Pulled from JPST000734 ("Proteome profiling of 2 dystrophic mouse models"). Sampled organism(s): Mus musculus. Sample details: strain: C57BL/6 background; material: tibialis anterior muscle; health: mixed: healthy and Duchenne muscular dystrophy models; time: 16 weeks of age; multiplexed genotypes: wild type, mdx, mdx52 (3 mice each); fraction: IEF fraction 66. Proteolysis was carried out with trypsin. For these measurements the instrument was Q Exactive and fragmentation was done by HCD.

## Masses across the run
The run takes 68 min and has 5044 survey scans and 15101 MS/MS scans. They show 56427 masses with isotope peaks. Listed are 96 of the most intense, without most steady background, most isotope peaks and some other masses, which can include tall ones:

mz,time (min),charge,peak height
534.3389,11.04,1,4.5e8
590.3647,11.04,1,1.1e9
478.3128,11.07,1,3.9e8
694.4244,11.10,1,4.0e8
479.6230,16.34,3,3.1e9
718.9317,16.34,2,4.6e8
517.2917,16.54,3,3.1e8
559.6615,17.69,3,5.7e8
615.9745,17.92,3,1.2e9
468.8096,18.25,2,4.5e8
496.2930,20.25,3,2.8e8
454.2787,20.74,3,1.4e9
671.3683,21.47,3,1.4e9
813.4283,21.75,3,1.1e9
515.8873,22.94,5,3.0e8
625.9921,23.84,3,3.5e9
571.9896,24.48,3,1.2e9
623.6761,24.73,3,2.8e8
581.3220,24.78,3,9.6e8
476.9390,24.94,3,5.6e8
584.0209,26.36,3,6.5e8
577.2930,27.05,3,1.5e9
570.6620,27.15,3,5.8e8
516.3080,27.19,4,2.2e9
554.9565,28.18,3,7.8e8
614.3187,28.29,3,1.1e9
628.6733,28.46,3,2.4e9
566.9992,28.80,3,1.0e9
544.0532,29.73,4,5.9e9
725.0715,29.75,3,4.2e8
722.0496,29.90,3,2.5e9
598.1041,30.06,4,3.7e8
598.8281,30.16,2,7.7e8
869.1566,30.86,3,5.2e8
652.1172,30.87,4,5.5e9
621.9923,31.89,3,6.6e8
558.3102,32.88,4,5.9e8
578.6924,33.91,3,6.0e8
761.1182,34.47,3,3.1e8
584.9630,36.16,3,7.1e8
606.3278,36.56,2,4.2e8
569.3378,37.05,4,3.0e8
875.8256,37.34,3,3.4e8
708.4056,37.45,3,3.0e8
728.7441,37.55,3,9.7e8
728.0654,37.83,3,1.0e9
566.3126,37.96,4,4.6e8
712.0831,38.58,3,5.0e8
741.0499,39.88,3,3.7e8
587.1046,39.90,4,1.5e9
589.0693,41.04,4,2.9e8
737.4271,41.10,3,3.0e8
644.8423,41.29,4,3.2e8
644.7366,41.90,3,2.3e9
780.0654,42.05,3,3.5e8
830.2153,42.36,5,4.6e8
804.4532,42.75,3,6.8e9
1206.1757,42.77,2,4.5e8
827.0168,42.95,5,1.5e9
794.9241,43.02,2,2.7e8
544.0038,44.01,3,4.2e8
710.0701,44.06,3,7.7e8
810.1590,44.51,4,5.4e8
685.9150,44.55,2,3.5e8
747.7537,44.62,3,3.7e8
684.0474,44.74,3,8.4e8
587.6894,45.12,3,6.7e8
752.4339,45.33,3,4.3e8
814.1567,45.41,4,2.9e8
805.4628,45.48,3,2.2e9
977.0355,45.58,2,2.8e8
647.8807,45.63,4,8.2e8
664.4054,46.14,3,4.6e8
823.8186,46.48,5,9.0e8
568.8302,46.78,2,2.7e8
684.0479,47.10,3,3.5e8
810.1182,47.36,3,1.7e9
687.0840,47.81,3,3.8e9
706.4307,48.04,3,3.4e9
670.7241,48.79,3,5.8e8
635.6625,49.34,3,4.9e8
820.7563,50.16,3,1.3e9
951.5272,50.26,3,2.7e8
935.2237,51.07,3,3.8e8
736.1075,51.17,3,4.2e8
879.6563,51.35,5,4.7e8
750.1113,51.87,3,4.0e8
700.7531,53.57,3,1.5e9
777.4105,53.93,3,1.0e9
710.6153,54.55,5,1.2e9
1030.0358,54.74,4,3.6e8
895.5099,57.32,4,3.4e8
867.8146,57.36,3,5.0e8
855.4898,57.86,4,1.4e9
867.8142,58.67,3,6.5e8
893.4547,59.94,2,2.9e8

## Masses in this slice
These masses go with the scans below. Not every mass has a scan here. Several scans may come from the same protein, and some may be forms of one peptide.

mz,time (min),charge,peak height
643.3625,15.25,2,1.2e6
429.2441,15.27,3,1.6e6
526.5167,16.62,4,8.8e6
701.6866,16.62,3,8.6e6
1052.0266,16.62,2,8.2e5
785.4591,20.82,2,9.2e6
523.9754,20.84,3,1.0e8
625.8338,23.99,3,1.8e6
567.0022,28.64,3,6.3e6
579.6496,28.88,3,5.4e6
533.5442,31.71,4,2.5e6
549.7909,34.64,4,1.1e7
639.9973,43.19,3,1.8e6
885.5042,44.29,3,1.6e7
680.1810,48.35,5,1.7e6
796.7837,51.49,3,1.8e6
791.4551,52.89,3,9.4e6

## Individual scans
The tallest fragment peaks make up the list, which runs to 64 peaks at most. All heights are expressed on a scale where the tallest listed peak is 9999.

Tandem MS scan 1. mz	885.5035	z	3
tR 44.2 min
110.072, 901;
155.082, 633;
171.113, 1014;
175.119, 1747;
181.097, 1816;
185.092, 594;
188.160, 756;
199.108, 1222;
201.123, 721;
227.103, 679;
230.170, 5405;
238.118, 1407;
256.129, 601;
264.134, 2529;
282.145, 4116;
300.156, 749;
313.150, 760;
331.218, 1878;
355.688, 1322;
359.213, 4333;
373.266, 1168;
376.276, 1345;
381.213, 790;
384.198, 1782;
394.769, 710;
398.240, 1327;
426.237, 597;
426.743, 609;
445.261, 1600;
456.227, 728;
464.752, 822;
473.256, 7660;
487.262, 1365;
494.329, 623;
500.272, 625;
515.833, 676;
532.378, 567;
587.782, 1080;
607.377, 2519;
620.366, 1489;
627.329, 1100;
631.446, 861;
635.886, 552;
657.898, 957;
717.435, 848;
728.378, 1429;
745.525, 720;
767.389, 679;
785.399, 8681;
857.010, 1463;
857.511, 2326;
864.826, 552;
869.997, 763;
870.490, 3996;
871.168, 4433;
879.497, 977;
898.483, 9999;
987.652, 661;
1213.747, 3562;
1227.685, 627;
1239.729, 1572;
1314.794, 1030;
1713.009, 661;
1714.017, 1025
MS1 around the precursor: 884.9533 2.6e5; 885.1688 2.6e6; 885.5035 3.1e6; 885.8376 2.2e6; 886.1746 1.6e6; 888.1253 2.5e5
Peptide call: [TMT6plex]-ENPGTGIPTTVTPEIERVK[TMT6plex]R selected as M+2
Confidence: 90%
Fragment annotation:
110.072, 901 = ?;
155.082, 633 = ?;
171.113, 1014 = ?;
175.119, 1747 = y1;
181.097, 1816 = ?;
185.092, 594 = ?;
188.160, 756 = ?;
199.108, 1222 = ?;
201.123, 721 = ?;
227.103, 679 = ?;
230.170, 5405 = whole tag;
238.118, 1407 = int PGT-H2O;
256.129, 601 = int PGT;
264.134, 2529 = ?;
282.145, 4116 = int PTT-H2O;
300.156, 749 = int PTT;
313.150, 760 = int PGTG;
331.218, 1878 = a1;
355.688, 1322 = ?;
359.213, 4333 = b1;
373.266, 1168 = ?;
376.276, 1345 = ?;
381.213, 790 = ?;
384.198, 1782 = ?;
394.769, 710 = ?;
398.240, 1327 = ?;
426.237, 597 = int PGTGI;
426.743, 609 = ?;
445.261, 1600 = a2;
456.227, 728 = b2-NH3;
464.752, 822 = ?;
473.256, 7660 = b2;
487.262, 1365 = ?;
494.329, 623 = ?;
500.272, 625 = int PTTVT;
515.833, 676 = ?;
532.378, 567 = y2;
587.782, 1080 = ?;
607.377, 2519 = ?;
620.366, 1489 = ?;
627.329, 1100 = b4;
631.446, 861 = y3;
635.886, 552 = ?;
657.898, 957 = ?;
717.435, 848 = ?;
728.378, 1429 = b5;
745.525, 720 = ?;
767.389, 679 = b6-H2O;
785.399, 8681 = b6;
857.010, 1463 = ?;
857.511, 2326 = ?;
864.826, 552 = ?;
869.997, 763 = ?;
870.490, 3996 = a7;
871.168, 4433 = ?;
879.497, 977 = ?;
898.483, 9999 = b7;
987.652, 661 = ?;
1213.747, 3562 = ?;
1227.685, 627 = ?;
1239.729, 1572 = ?;
1314.794, 1030 = ?;
1713.009, 661 = ?;
1714.017, 1025 = ?

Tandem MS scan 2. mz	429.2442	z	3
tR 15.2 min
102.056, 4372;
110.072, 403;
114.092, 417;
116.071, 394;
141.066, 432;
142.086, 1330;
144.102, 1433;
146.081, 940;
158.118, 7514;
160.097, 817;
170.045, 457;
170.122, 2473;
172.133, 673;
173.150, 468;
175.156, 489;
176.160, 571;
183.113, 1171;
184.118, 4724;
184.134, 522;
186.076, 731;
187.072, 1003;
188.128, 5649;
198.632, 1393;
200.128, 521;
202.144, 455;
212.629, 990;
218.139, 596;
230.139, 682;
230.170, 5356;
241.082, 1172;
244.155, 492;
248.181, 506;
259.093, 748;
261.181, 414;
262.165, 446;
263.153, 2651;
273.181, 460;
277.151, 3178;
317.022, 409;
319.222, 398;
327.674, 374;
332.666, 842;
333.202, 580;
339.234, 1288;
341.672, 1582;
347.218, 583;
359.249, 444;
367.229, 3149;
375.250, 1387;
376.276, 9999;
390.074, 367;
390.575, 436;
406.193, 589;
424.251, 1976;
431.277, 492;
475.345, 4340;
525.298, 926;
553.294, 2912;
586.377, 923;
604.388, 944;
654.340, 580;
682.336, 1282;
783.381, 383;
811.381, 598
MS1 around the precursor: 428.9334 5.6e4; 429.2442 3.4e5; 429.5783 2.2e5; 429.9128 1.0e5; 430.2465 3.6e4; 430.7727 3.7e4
Peptide call: [TMT6plex]-HGEEQ[Deamidated]VK[TMT6plex]
Confidence: 99%
Fragment annotation:
102.056, 4372 = immonium E;
110.072, 403 = immonium H;
114.092, 417 = ?;
116.071, 394 = ?;
141.066, 432 = ?;
142.086, 1330 = ?;
144.102, 1433 = ?;
146.081, 940 = ?;
158.118, 7514 = ?;
160.097, 817 = ?;
170.045, 457 = ?;
170.122, 2473 = ?;
172.133, 673 = ?;
173.150, 468 = ?;
175.156, 489 = ?;
176.160, 571 = ?;
183.113, 1171 = ?;
184.118, 4724 = b1²⁺;
184.134, 522 = ?;
186.076, 731 = ?;
187.072, 1003 = int GE;
188.128, 5649 = ?;
198.632, 1393 = ?;
200.128, 521 = ?;
202.144, 455 = ?;
212.629, 990 = b2²⁺;
218.139, 596 = ?;
230.139, 682 = ?;
230.170, 5356 = whole tag;
241.082, 1172 = int EE-H2O;
244.155, 492 = ?;
248.181, 506 = ?;
259.093, 748 = int EE;
261.181, 414 = ?;
262.165, 446 = ?;
263.153, 2651 = ?;
273.181, 460 = ?;
277.151, 3178 = b3²⁺;
317.022, 409 = ?;
319.222, 398 = ?;
327.674, 374 = ?;
332.666, 842 = b4-H2O²⁺;
333.202, 580 = ?;
339.234, 1288 = a1;
341.672, 1582 = b4²⁺;
347.218, 583 = ?;
359.249, 444 = y1-NH3;
367.229, 3149 = b1;
375.250, 1387 = ?;
376.276, 9999 = y1;
390.074, 367 = ?;
390.575, 436 = ?;
406.193, 589 = b5²⁺;
424.251, 1976 = b2;
431.277, 492 = ?;
475.345, 4340 = y2;
525.298, 926 = a3;
553.294, 2912 = b3;
586.377, 923 = y3-H2O;
604.388, 944 = y3;
654.340, 580 = a4;
682.336, 1282 = b4;
783.381, 383 = a5;
811.381, 598 = b5

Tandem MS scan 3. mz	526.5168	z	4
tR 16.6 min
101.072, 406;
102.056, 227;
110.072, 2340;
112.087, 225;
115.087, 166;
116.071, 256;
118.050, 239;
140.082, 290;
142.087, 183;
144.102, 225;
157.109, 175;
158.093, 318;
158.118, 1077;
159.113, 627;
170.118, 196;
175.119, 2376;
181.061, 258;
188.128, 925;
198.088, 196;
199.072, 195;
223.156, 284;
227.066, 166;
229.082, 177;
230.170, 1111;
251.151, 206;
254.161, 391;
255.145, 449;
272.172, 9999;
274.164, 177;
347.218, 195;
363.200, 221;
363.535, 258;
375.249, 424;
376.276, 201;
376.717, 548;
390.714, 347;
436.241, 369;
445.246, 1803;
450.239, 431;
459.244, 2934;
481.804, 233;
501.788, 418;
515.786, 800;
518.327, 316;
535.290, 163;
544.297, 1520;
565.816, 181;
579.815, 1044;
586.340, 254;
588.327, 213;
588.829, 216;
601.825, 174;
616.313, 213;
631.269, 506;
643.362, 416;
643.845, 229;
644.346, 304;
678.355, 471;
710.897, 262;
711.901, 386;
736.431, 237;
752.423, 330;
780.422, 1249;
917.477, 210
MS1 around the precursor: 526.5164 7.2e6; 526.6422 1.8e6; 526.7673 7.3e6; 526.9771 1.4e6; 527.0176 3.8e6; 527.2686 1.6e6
Peptide call: [TMT6plex]-QK[Succinyl]GHHIGAQSVEDDPR
Confidence: 90%
Fragment annotation:
101.072, 406 = immonium Q;
102.056, 227 = immonium E;
110.072, 2340 = immonium H;
112.087, 225 = immonium R-NH3;
115.087, 166 = ?;
116.071, 256 = ?;
118.050, 239 = ?;
140.082, 290 = ?;
142.087, 183 = ?;
144.102, 225 = ?;
157.109, 175 = y1-H2O;
158.093, 318 = y1-NH3;
158.118, 1077 = ?;
159.113, 627 = ?;
170.118, 196 = ?;
175.119, 2376 = y1;
181.061, 258 = ?;
188.128, 925 = ?;
198.088, 196 = ?;
199.072, 195 = ?;
223.156, 284 = int HI-CO;
227.066, 166 = ?;
229.082, 177 = ?;
230.170, 1111 = whole tag;
251.151, 206 = int HI;
254.161, 391 = y2-H2O;
255.145, 449 = y2-NH3;
272.172, 9999 = y2;
274.164, 177 = ?;
347.218, 195 = ?;
363.200, 221 = b7³⁺;
363.535, 258 = b7³⁺ 13C;
375.249, 424 = ?;
376.276, 201 = ?;
376.717, 548 = ?;
390.714, 347 = b4²⁺;
436.241, 369 = ?;
445.246, 1803 = ?;
450.239, 431 = b5-H2O²⁺;
459.244, 2934 = b5²⁺;
481.804, 233 = ?;
501.788, 418 = ?;
515.786, 800 = b6²⁺;
518.327, 316 = ?;
535.290, 163 = b7-H2O²⁺;
544.297, 1520 = b7²⁺;
565.816, 181 = ?;
579.815, 1044 = b8²⁺;
586.340, 254 = b2;
588.327, 213 = ?;
588.829, 216 = ?;
601.825, 174 = ?;
616.313, 213 = ?;
631.269, 506 = y5;
643.362, 416 = b3;
643.845, 229 = b9²⁺;
644.346, 304 = b9²⁺ 13C;
678.355, 471 = b10-H2O²⁺;
710.897, 262 = ?;
711.901, 386 = ?;
736.431, 237 = ?;
752.423, 330 = a4;
780.422, 1249 = b4;
917.477, 210 = b5

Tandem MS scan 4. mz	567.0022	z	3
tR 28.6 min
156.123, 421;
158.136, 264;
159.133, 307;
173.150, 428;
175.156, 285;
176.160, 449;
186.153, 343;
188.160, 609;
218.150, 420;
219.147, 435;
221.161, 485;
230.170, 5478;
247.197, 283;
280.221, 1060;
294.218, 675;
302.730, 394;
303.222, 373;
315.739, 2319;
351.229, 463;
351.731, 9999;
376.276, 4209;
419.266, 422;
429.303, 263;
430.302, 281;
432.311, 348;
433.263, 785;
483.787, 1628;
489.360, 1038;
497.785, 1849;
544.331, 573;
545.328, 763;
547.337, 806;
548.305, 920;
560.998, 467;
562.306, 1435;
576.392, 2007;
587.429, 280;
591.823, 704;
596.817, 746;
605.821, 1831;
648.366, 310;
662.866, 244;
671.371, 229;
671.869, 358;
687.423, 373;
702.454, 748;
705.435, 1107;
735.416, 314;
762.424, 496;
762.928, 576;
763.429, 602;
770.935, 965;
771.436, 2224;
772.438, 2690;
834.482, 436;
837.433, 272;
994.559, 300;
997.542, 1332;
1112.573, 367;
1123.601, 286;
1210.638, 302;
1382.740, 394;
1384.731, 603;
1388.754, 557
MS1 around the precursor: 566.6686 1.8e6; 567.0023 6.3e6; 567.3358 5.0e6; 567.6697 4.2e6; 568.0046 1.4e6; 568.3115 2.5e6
Peptide call: [TMT6plex]-K[TMT6plex]DYEESIK[TMT6plex]
Confidence: 99%
Fragment annotation:
156.123, 421 = ?;
158.136, 264 = ?;
159.133, 307 = ?;
173.150, 428 = ?;
175.156, 285 = ?;
176.160, 449 = ?;
186.153, 343 = ?;
188.160, 609 = ?;
218.150, 420 = ?;
219.147, 435 = ?;
221.161, 485 = ?;
230.170, 5478 = whole tag;
247.197, 283 = ?;
280.221, 1060 = ?;
294.218, 675 = b1²⁺;
302.730, 394 = ?;
303.222, 373 = ?;
315.739, 2319 = ?;
351.229, 463 = ?;
351.731, 9999 = b2²⁺;
376.276, 4209 = y1;
419.266, 422 = ?;
429.303, 263 = ?;
430.302, 281 = ?;
432.311, 348 = ?;
433.263, 785 = b3²⁺;
483.787, 1628 = ?;
489.360, 1038 = y2;
497.785, 1849 = b4²⁺;
544.331, 573 = ?;
545.328, 763 = ?;
547.337, 806 = ?;
548.305, 920 = ?;
560.998, 467 = parent-H2O³⁺;
562.306, 1435 = b5²⁺;
576.392, 2007 = y3;
587.429, 280 = b1;
591.823, 704 = ?;
596.817, 746 = b6-H2O²⁺;
605.821, 1831 = b6²⁺;
648.366, 310 = ?;
662.866, 244 = ?;
671.371, 229 = ?;
671.869, 358 = ?;
687.423, 373 = y4-H2O;
702.454, 748 = b2;
705.435, 1107 = y4;
735.416, 314 = ?;
762.424, 496 = ?;
762.928, 576 = ?;
763.429, 602 = ?;
770.935, 965 = ?;
771.436, 2224 = ?;
772.438, 2690 = ?;
834.482, 436 = y5;
837.433, 272 = ?;
994.559, 300 = b4;
997.542, 1332 = y6;
1112.573, 367 = y7;
1123.601, 286 = b5;
1210.638, 302 = b6;
1382.740, 394 = ?;
1384.731, 603 = ?;
1388.754, 557 = ?

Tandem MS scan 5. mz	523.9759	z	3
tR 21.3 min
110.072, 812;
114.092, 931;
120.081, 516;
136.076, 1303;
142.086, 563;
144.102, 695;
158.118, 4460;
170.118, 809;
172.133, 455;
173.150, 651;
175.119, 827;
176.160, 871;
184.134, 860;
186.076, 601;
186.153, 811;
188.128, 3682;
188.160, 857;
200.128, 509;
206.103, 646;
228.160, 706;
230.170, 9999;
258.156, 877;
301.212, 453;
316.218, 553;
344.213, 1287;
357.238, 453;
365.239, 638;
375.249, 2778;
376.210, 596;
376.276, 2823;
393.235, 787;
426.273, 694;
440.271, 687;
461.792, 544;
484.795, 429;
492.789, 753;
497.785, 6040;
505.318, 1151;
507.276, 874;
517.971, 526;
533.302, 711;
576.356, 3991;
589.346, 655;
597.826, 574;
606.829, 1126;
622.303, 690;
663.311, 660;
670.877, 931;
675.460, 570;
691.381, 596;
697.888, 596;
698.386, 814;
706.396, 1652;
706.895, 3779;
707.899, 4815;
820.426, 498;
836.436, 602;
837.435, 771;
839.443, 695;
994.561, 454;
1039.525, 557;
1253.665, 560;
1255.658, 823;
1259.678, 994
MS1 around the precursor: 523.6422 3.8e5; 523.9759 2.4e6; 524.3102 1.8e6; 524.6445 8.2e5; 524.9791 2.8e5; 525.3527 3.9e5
Peptide call: [TMT6plex]-YK[TMT6plex]EDAEK[TMT6plex]
Confidence: 98%
Fragment annotation:
110.072, 812 = ?;
114.092, 931 = ?;
120.081, 516 = ?;
136.076, 1303 = immonium Y;
142.086, 563 = ?;
144.102, 695 = ?;
158.118, 4460 = ?;
170.118, 809 = ?;
172.133, 455 = ?;
173.150, 651 = ?;
175.119, 827 = ?;
176.160, 871 = ?;
184.134, 860 = ?;
186.076, 601 = ?;
186.153, 811 = ?;
188.128, 3682 = ?;
188.160, 857 = ?;
200.128, 509 = ?;
206.103, 646 = ?;
228.160, 706 = ?;
230.170, 9999 = whole tag;
258.156, 877 = ?;
301.212, 453 = ?;
316.218, 553 = ?;
344.213, 1287 = ?;
357.238, 453 = ?;
365.239, 638 = a1;
375.249, 2778 = ?;
376.210, 596 = ?;
376.276, 2823 = y1;
393.235, 787 = b1;
426.273, 694 = ?;
440.271, 687 = b3²⁺;
461.792, 544 = ?;
484.795, 429 = ?;
492.789, 753 = ?;
497.785, 6040 = b4²⁺;
505.318, 1151 = y2;
507.276, 874 = ?;
517.971, 526 = parent-H2O³⁺;
533.302, 711 = b5²⁺;
576.356, 3991 = y3;
589.346, 655 = y6²⁺;
597.826, 574 = b6²⁺;
606.829, 1126 = ?;
622.303, 690 = ?;
663.311, 660 = ?;
670.877, 931 = ?;
675.460, 570 = ?;
691.381, 596 = y4;
697.888, 596 = ?;
698.386, 814 = ?;
706.396, 1652 = ?;
706.895, 3779 = ?;
707.899, 4815 = ?;
820.426, 498 = y5;
836.436, 602 = ?;
837.435, 771 = ?;
839.443, 695 = ?;
994.561, 454 = b4;
1039.525, 557 = ?;
1253.665, 560 = ?;
1255.658, 823 = ?;
1259.678, 994 = ?

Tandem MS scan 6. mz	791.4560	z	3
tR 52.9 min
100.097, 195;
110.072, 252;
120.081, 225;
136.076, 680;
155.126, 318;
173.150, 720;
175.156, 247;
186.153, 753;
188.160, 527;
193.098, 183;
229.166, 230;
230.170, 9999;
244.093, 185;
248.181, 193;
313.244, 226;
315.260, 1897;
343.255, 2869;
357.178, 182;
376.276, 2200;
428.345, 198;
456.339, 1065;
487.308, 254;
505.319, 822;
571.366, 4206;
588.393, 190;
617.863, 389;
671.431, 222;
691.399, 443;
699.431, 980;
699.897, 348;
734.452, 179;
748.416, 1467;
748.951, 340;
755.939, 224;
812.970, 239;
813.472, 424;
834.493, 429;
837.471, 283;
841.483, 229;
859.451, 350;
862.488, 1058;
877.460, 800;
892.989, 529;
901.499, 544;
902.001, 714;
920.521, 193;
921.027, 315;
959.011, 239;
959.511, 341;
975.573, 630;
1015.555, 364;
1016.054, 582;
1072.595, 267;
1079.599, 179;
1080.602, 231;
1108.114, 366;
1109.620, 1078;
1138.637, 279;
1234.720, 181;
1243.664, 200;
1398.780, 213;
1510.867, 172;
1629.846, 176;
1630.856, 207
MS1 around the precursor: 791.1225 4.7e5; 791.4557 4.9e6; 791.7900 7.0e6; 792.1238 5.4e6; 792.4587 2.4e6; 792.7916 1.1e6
Peptide call: [TMT6plex]-ILDQYLYK[TMT6plex]EGWEK[TMT6plex]
Confidence: 99%
Fragment annotation:
100.097, 195 = ?;
110.072, 252 = ?;
120.081, 225 = ?;
136.076, 680 = immonium Y;
155.126, 318 = ?;
173.150, 720 = ?;
175.156, 247 = ?;
186.153, 753 = ?;
188.160, 527 = ?;
193.098, 183 = ?;
229.166, 230 = ?;
230.170, 9999 = whole tag;
244.093, 185 = int DQ;
248.181, 193 = ?;
313.244, 226 = ?;
315.260, 1897 = a1;
343.255, 2869 = b1;
357.178, 182 = int LDQ;
376.276, 2200 = y1;
428.345, 198 = a2;
456.339, 1065 = b2;
487.308, 254 = y2-H2O;
505.319, 822 = y2;
571.366, 4206 = b3;
588.393, 190 = ?;
617.863, 389 = y6²⁺;
671.431, 222 = a4;
691.399, 443 = y3;
699.431, 980 = b4;
699.897, 348 = ?;
734.452, 179 = ?;
748.416, 1467 = y4;
748.951, 340 = ?;
755.939, 224 = y8²⁺;
812.970, 239 = b9²⁺;
813.472, 424 = b9²⁺ 13C;
834.493, 429 = a5;
837.471, 283 = y9²⁺;
841.483, 229 = b10²⁺;
859.451, 350 = y5-H2O;
862.488, 1058 = b5;
877.460, 800 = y5;
892.989, 529 = y10-NH3²⁺;
901.499, 544 = y10²⁺;
902.001, 714 = y10²⁺ 13C;
920.521, 193 = ?;
921.027, 315 = ?;
959.011, 239 = y11²⁺;
959.511, 341 = y11²⁺ 13C;
975.573, 630 = b6;
1015.555, 364 = y12²⁺;
1016.054, 582 = y12²⁺ 13C;
1072.595, 267 = ?;
1079.599, 179 = ?;
1080.602, 231 = ?;
1108.114, 366 = ?;
1109.620, 1078 = ?;
1138.637, 279 = b7;
1234.720, 181 = y6;
1243.664, 200 = ?;
1398.780, 213 = ?;
1510.867, 172 = y8;
1629.846, 176 = ?;
1630.856, 207 = ?

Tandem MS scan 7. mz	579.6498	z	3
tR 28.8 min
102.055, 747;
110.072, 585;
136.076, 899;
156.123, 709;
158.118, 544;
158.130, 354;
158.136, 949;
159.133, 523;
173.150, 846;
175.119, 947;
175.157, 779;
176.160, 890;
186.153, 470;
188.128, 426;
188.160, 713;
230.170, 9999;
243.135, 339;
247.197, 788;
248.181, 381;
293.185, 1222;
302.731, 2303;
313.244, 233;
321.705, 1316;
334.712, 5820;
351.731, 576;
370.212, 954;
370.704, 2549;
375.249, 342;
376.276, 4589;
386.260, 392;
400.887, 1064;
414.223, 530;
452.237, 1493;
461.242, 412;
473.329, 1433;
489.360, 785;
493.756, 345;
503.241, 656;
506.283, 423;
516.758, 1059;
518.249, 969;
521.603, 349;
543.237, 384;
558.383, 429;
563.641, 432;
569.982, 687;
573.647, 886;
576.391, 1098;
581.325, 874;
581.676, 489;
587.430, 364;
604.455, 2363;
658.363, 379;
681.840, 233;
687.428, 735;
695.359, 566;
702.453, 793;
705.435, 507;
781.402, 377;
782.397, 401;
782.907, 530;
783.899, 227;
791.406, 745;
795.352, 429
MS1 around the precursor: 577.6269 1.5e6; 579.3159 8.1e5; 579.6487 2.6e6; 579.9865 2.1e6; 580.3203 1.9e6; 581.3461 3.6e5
Compared with scan 4, this peptide measures about 37.94 Da heavier. The peaks in common include that scan's b1, b2, b2²⁺, y1, y2, y3 and y4. Shifted by that mass, divided by the ion's charge: that scan's b4²⁺ to 516.758.
Peptide call: [TMT6plex]-K[TMT6plex]DYEESIK[TMT6plex] with a calcium ion in place of two protons (+37.947 Da) (unlocalised)
Confidence: 90%
Fragment annotation:
102.055, 747 = immonium E;
110.072, 585 = ?;
136.076, 899 = immonium Y;
156.123, 709 = ?;
158.118, 544 = ?;
158.130, 354 = ?;
158.136, 949 = ?;
159.133, 523 = ?;
173.150, 846 = ?;
175.119, 947 = ?;
175.157, 779 = ?;
176.160, 890 = ?;
186.153, 470 = ?;
188.128, 426 = ?;
188.160, 713 = ?;
230.170, 9999 = whole tag;
243.135, 339 = ?;
247.197, 788 = ?;
248.181, 381 = ?;
293.185, 1222 = ?;
302.731, 2303 = ?;
313.244, 233 = ?;
321.705, 1316 = ?;
334.712, 5820 = ?;
351.731, 576 = b2²⁺;
370.212, 954 = ?;
370.704, 2549 = ?;
375.249, 342 = ?;
376.276, 4589 = y1;
386.260, 392 = ?;
400.887, 1064 = ?;
414.223, 530 = ?;
452.237, 1493 = ?;
461.242, 412 = ?;
473.329, 1433 = ?;
489.360, 785 = y2;
493.756, 345 = ?;
503.241, 656 = ?;
506.283, 423 = ?;
516.758, 1059 = b4²⁺;
518.249, 969 = y6²⁺;
521.603, 349 = ?;
543.237, 384 = ?;
558.383, 429 = y3-H2O;
563.641, 432 = ?;
569.982, 687 = ?;
573.647, 886 = parent-H2O³⁺;
576.391, 1098 = y3;
581.325, 874 = ?;
581.676, 489 = ?;
587.430, 364 = b1;
604.455, 2363 = ?;
658.363, 379 = ?;
681.840, 233 = ?;
687.428, 735 = y4-H2O;
695.359, 566 = ?;
702.453, 793 = b2;
705.435, 507 = y4;
781.402, 377 = ?;
782.397, 401 = ?;
782.907, 530 = ?;
783.899, 227 = ?;
791.406, 745 = ?;
795.352, 429 = ?

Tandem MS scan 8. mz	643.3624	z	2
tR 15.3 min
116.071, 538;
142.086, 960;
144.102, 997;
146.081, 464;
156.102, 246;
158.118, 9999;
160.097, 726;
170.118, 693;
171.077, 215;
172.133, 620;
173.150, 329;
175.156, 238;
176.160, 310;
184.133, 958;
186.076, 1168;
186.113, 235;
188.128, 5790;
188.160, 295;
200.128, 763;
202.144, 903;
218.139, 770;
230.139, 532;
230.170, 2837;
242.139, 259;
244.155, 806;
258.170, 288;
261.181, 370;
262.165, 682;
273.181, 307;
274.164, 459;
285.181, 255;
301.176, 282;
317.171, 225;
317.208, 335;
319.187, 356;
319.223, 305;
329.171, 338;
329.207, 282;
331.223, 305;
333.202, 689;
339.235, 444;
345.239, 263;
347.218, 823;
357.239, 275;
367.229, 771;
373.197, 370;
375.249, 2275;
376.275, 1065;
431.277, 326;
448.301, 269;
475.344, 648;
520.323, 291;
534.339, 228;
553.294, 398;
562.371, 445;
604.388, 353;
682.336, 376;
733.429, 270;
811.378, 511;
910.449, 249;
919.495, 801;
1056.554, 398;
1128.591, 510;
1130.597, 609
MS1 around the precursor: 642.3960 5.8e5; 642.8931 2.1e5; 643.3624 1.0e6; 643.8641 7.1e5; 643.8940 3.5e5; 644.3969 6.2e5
The same neutral mass as scan 2, at another charge and at about the same time. Recurring here: scan 2's b1, b3, b4, b5, y1, y2 and y3.
Peptide call: [TMT6plex]-HGEEQ[Deamidated]VK[TMT6plex]
Confidence: 65%
Fragment annotation:
116.071, 538 = ?;
142.086, 960 = ?;
144.102, 997 = ?;
146.081, 464 = ?;
156.102, 246 = ?;
158.118, 9999 = ?;
160.097, 726 = ?;
170.118, 693 = ?;
171.077, 215 = ?;
172.133, 620 = ?;
173.150, 329 = ?;
175.156, 238 = ?;
176.160, 310 = ?;
184.133, 958 = ?;
186.076, 1168 = ?;
186.113, 235 = ?;
188.128, 5790 = ?;
188.160, 295 = ?;
200.128, 763 = ?;
202.144, 903 = ?;
218.139, 770 = ?;
230.139, 532 = ?;
230.170, 2837 = whole tag;
242.139, 259 = ?;
244.155, 806 = ?;
258.170, 288 = ?;
261.181, 370 = ?;
262.165, 682 = ?;
273.181, 307 = ?;
274.164, 459 = ?;
285.181, 255 = ?;
301.176, 282 = ?;
317.171, 225 = ?;
317.208, 335 = ?;
319.187, 356 = ?;
319.223, 305 = ?;
329.171, 338 = ?;
329.207, 282 = ?;
331.223, 305 = ?;
333.202, 689 = ?;
339.235, 444 = a1;
345.239, 263 = ?;
347.218, 823 = ?;
357.239, 275 = ?;
367.229, 771 = b1;
373.197, 370 = ?;
375.249, 2275 = ?;
376.275, 1065 = y1;
431.277, 326 = ?;
448.301, 269 = ?;
475.344, 648 = y2;
520.323, 291 = ?;
534.339, 228 = ?;
553.294, 398 = b3;
562.371, 445 = ?;
604.388, 353 = y3;
682.336, 376 = b4;
733.429, 270 = y4;
811.378, 511 = b5;
910.449, 249 = b6;
919.495, 801 = y6;
1056.554, 398 = ?;
1128.591, 510 = ?;
1130.597, 609 = ?

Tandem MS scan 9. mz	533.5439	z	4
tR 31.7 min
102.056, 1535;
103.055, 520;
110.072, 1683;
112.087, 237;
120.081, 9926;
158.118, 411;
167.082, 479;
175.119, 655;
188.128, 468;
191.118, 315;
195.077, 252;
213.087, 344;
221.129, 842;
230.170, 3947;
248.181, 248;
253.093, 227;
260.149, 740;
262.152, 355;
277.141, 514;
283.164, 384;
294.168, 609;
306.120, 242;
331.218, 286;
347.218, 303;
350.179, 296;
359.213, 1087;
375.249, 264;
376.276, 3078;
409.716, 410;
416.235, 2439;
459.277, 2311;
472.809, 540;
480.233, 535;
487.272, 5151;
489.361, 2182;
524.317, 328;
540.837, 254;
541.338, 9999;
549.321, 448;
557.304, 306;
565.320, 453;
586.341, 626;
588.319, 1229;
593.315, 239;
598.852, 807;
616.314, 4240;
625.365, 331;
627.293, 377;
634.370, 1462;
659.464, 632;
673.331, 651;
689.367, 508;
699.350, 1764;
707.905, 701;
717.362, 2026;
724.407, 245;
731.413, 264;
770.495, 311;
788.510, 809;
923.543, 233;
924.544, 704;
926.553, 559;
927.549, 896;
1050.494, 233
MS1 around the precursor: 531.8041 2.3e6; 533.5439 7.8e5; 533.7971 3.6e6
Peptide call: [TMT6plex]-EGAETFADHREGILK[TMT6plex]
Confidence: 99%
Fragment annotation:
102.056, 1535 = immonium E;
103.055, 520 = ?;
110.072, 1683 = immonium H;
112.087, 237 = immonium R-NH3;
120.081, 9926 = immonium F;
158.118, 411 = ?;
167.082, 479 = ?;
175.119, 655 = ?;
188.128, 468 = ?;
191.118, 315 = ?;
195.077, 252 = ?;
213.087, 344 = ?;
221.129, 842 = ?;
230.170, 3947 = whole tag;
248.181, 248 = ?;
253.093, 227 = int DH;
260.149, 740 = ?;
262.152, 355 = ?;
277.141, 514 = ?;
283.164, 384 = ?;
294.168, 609 = int HR;
306.120, 242 = ?;
331.218, 286 = a1;
347.218, 303 = ?;
350.179, 296 = ?;
359.213, 1087 = b1;
375.249, 264 = ?;
376.276, 3078 = y1;
409.716, 410 = ?;
416.235, 2439 = b2;
459.277, 2311 = a3;
472.809, 540 = y6²⁺;
480.233, 535 = int ADHR;
487.272, 5151 = b3;
489.361, 2182 = y2;
524.317, 328 = ?;
540.837, 254 = ?;
541.338, 9999 = y7²⁺;
549.321, 448 = ?;
557.304, 306 = ?;
565.320, 453 = ?;
586.341, 626 = ?;
588.319, 1229 = a4;
593.315, 239 = ?;
598.852, 807 = y8²⁺;
616.314, 4240 = b4;
625.365, 331 = y9-H2O²⁺;
627.293, 377 = ?;
634.370, 1462 = y9²⁺;
659.464, 632 = y4;
673.331, 651 = ?;
689.367, 508 = a5;
699.350, 1764 = b5-H2O;
707.905, 701 = y10²⁺;
717.362, 2026 = b5;
724.407, 245 = ?;
731.413, 264 = ?;
770.495, 311 = y5-H2O;
788.510, 809 = y5;
923.543, 233 = ?;
924.544, 704 = ?;
926.553, 559 = ?;
927.549, 896 = ?;
1050.494, 233 = b8

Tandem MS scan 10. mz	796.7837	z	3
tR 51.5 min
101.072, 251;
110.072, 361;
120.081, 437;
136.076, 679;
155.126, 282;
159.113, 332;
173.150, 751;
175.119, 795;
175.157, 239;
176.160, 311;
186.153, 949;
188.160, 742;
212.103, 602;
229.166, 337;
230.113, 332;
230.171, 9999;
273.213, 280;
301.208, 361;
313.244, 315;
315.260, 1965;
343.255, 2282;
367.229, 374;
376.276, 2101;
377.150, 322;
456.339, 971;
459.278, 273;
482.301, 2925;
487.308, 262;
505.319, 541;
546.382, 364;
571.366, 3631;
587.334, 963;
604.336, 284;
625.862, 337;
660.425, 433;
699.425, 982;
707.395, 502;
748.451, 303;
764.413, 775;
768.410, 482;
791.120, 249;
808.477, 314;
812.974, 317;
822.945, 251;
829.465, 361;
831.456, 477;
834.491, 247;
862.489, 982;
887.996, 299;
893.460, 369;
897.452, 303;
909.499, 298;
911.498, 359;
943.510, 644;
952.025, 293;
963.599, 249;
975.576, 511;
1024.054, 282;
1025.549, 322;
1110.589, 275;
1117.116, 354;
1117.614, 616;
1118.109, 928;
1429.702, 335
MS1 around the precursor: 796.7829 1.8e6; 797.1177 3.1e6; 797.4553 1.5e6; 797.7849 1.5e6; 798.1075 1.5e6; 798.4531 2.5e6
Compared with scan 6, the neutral mass is about 15.98 Da heavier. The peaks in common include scan 6's b2, b3, b4, b5, b6, b9²⁺, y1 and y2. Shifted by that mass, divided by the ion's charge: that scan's y3 to 707.395, y4 to 764.413, y5 to 893.460, y6²⁺ to 625.862, y10²⁺ to 909.499.
Peptide call: [TMT6plex]-ILDQYLYK[TMT6plex]EGW[Oxidation]EK[TMT6plex]
Confidence: 75%
Fragment annotation:
101.072, 251 = immonium Q;
110.072, 361 = ?;
120.081, 437 = ?;
136.076, 679 = immonium Y;
155.126, 282 = ?;
159.113, 332 = ?;
173.150, 751 = ?;
175.119, 795 = ?;
175.157, 239 = ?;
176.160, 311 = ?;
186.153, 949 = ?;
188.160, 742 = ?;
212.103, 602 = ?;
229.166, 337 = ?;
230.113, 332 = ?;
230.171, 9999 = whole tag;
273.213, 280 = ?;
301.208, 361 = ?;
313.244, 315 = ?;
315.260, 1965 = a1;
343.255, 2282 = b1;
367.229, 374 = ?;
376.276, 2101 = y1;
377.150, 322 = ?;
456.339, 971 = b2;
459.278, 273 = ?;
482.301, 2925 = ?;
487.308, 262 = y2-H2O;
505.319, 541 = y2;
546.382, 364 = ?;
571.366, 3631 = b3;
587.334, 963 = ?;
604.336, 284 = ?;
625.862, 337 = y6²⁺;
660.425, 433 = ?;
699.425, 982 = b4;
707.395, 502 = y3;
748.451, 303 = b8²⁺;
764.413, 775 = y4;
768.410, 482 = ?;
791.120, 249 = ?;
808.477, 314 = ?;
812.974, 317 = b9²⁺;
822.945, 251 = ?;
829.465, 361 = ?;
831.456, 477 = ?;
834.491, 247 = a5;
862.489, 982 = b5;
887.996, 299 = ?;
893.460, 369 = y5;
897.452, 303 = ?;
909.499, 298 = y10²⁺;
911.498, 359 = ?;
943.510, 644 = ?;
952.025, 293 = ?;
963.599, 249 = ?;
975.576, 511 = b6;
1024.054, 282 = ?;
1025.549, 322 = ?;
1110.589, 275 = ?;
1117.116, 354 = ?;
1117.614, 616 = ?;
1118.109, 928 = ?;
1429.702, 335 = ?

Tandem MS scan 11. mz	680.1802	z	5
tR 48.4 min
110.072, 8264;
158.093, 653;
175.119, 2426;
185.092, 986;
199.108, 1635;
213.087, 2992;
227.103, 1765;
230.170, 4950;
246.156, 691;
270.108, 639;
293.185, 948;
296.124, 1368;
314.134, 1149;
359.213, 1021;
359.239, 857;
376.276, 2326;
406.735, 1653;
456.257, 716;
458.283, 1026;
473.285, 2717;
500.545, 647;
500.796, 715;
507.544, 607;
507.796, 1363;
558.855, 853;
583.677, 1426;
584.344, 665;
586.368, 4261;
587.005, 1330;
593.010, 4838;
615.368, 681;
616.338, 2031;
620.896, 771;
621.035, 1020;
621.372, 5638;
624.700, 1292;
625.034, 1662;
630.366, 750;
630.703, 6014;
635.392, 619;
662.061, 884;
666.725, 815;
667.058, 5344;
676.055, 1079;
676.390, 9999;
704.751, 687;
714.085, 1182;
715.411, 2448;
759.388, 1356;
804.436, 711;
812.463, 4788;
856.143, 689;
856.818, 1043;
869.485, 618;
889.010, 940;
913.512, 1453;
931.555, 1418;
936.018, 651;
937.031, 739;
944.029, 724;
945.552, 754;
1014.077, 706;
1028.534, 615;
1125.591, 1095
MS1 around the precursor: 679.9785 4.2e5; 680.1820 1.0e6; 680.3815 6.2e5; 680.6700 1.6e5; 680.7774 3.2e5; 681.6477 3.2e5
Peptide call: [TMT6plex]-EVWDK[TMT6plex]DK[TMT6plex]TSIHIMPDTPEINLAR selected as M+1
Confidence: 99%
Fragment annotation:
110.072, 8264 = immonium H;
158.093, 653 = y1-NH3;
175.119, 2426 = y1;
185.092, 986 = int PD-CO;
199.108, 1635 = int TP;
213.087, 2992 = int PD;
227.103, 1765 = int PE;
230.170, 4950 = whole tag;
246.156, 691 = y2;
270.108, 639 = ?;
293.185, 948 = ?;
296.124, 1368 = int PDT-H2O;
314.134, 1149 = int PDT;
359.213, 1021 = b1;
359.239, 857 = y3;
376.276, 2326 = ?;
406.735, 1653 = y7²⁺;
456.257, 716 = y4-NH3;
458.283, 1026 = b2;
473.285, 2717 = y4;
500.545, 647 = ?;
500.796, 715 = ?;
507.544, 607 = ?;
507.796, 1363 = ?;
558.855, 853 = ?;
583.677, 1426 = ?;
584.344, 665 = ?;
586.368, 4261 = y5;
587.005, 1330 = ?;
593.010, 4838 = b9³⁺;
615.368, 681 = ?;
616.338, 2031 = b6²⁺;
620.896, 771 = ?;
621.035, 1020 = ?;
621.372, 5638 = ?;
624.700, 1292 = ?;
625.034, 1662 = ?;
630.366, 750 = ?;
630.703, 6014 = b10³⁺;
635.392, 619 = ?;
662.061, 884 = ?;
666.725, 815 = ?;
667.058, 5344 = ?;
676.055, 1079 = ?;
676.390, 9999 = b11³⁺;
704.751, 687 = ?;
714.085, 1182 = b12³⁺;
715.411, 2448 = y6;
759.388, 1356 = b4;
804.436, 711 = ?;
812.463, 4788 = y7;
856.143, 689 = ?;
856.818, 1043 = ?;
869.485, 618 = ?;
889.010, 940 = b9²⁺;
913.512, 1453 = y8;
931.555, 1418 = ?;
936.018, 651 = ?;
937.031, 739 = b10-NH3²⁺;
944.029, 724 = ?;
945.552, 754 = b10²⁺;
1014.077, 706 = b11²⁺;
1028.534, 615 = y9;
1125.591, 1095 = y10

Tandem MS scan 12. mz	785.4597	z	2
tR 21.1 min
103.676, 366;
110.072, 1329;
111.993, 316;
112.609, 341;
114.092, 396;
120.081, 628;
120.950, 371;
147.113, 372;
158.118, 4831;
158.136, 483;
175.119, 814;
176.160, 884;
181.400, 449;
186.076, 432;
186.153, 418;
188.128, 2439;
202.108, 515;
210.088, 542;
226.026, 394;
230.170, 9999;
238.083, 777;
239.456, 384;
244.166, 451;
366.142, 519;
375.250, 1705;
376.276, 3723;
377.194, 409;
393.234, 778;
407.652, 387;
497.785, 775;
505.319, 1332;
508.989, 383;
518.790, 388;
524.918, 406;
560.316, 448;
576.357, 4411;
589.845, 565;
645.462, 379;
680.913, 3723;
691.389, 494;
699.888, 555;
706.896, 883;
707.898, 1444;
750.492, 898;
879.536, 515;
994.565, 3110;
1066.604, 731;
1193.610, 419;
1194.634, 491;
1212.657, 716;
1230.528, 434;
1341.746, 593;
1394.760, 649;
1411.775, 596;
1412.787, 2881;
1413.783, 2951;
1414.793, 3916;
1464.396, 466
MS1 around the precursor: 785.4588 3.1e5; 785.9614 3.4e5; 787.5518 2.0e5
Same neutral mass as scan 5, at another charge and at about the same time. Recurring here: scan 5's b1, b4, b4²⁺, y1, y2, y3 and y4.
Peptide call: [TMT6plex]-YK[TMT6plex]EDAEK[TMT6plex]
Confidence: 95%
Fragment annotation:
103.676, 366 = ?;
110.072, 1329 = ?;
111.993, 316 = ?;
112.609, 341 = ?;
114.092, 396 = ?;
120.081, 628 = ?;
120.950, 371 = ?;
147.113, 372 = ?;
158.118, 4831 = ?;
158.136, 483 = ?;
175.119, 814 = ?;
176.160, 884 = ?;
181.400, 449 = ?;
186.076, 432 = ?;
186.153, 418 = ?;
188.128, 2439 = ?;
202.108, 515 = ?;
210.088, 542 = ?;
226.026, 394 = ?;
230.170, 9999 = whole tag;
238.083, 777 = ?;
239.456, 384 = ?;
244.166, 451 = ?;
366.142, 519 = ?;
375.250, 1705 = ?;
376.276, 3723 = y1;
377.194, 409 = ?;
393.234, 778 = b1;
407.652, 387 = ?;
497.785, 775 = b4²⁺;
505.319, 1332 = y2;
508.989, 383 = ?;
518.790, 388 = ?;
524.918, 406 = ?;
560.316, 448 = ?;
576.357, 4411 = y3;
589.845, 565 = ?;
645.462, 379 = ?;
680.913, 3723 = ?;
691.389, 494 = y4;
699.888, 555 = ?;
706.896, 883 = ?;
707.898, 1444 = ?;
750.492, 898 = b2;
879.536, 515 = b3;
994.565, 3110 = b4;
1066.604, 731 = ?;
1193.610, 419 = ?;
1194.634, 491 = b6;
1212.657, 716 = ?;
1230.528, 434 = ?;
1341.746, 593 = ?;
1394.760, 649 = ?;
1411.775, 596 = ?;
1412.787, 2881 = ?;
1413.783, 2951 = ?;
1414.793, 3916 = ?;
1464.396, 466 = ?

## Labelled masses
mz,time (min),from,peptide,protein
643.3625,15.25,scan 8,[TMT6plex]-HGEEQ[Deamidated]VK[TMT6plex] (uncertain),"Pgam2, if the peptide is right"
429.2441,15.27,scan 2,[TMT6plex]-HGEEQ[Deamidated]VK[TMT6plex],Pgam2
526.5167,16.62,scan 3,[TMT6plex]-QK[Succinyl]GHHIGAQSVEDDPR,Neb
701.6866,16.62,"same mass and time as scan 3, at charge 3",[TMT6plex]-QK[Succinyl]GHHIGAQSVEDDPR,Neb
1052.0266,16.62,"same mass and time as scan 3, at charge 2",[TMT6plex]-QK[Succinyl]GHHIGAQSVEDDPR,Neb
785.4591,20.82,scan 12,[TMT6plex]-YK[TMT6plex]EDAEK[TMT6plex],Neb
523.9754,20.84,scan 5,[TMT6plex]-YK[TMT6plex]EDAEK[TMT6plex],Neb
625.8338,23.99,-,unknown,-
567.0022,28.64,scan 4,[TMT6plex]-K[TMT6plex]DYEESIK[TMT6plex],Neb
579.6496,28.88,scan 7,"[TMT6plex]-K[TMT6plex]DYEESIK[TMT6plex], carrying a calcium ion in place of two protons (+37.947 Da) at an undetermined site",Neb
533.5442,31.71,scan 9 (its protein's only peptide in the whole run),[TMT6plex]-EGAETFADHREGILK[TMT6plex],Tln1 (rests on one peptide)
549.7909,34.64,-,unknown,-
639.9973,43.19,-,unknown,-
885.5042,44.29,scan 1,[TMT6plex]-ENPGTGIPTTVTPEIERVK[TMT6plex]R selected as M+2,Neb
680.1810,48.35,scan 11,[TMT6plex]-EVWDK[TMT6plex]DK[TMT6plex]TSIHIMPDTPEINLAR selected as M+1,Neb
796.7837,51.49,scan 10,[TMT6plex]-ILDQYLYK[TMT6plex]EGW[Oxidation]EK[TMT6plex] (uncertain),"Neb, if the peptide is right"
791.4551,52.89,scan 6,[TMT6plex]-ILDQYLYK[TMT6plex]EGWEK[TMT6plex],Neb

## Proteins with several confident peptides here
- Scans 1, 3, 4, 5, 6, 7, 11 and 12: 6 peptides of Nebulin (Neb, A0A571BF58). These scans cover residues 4011-4026, 4664-4686, 4932-4944, 6698-6705, 6843-6849 and 6977-6996 of its 7523 residues. Scan 10 may belong here too.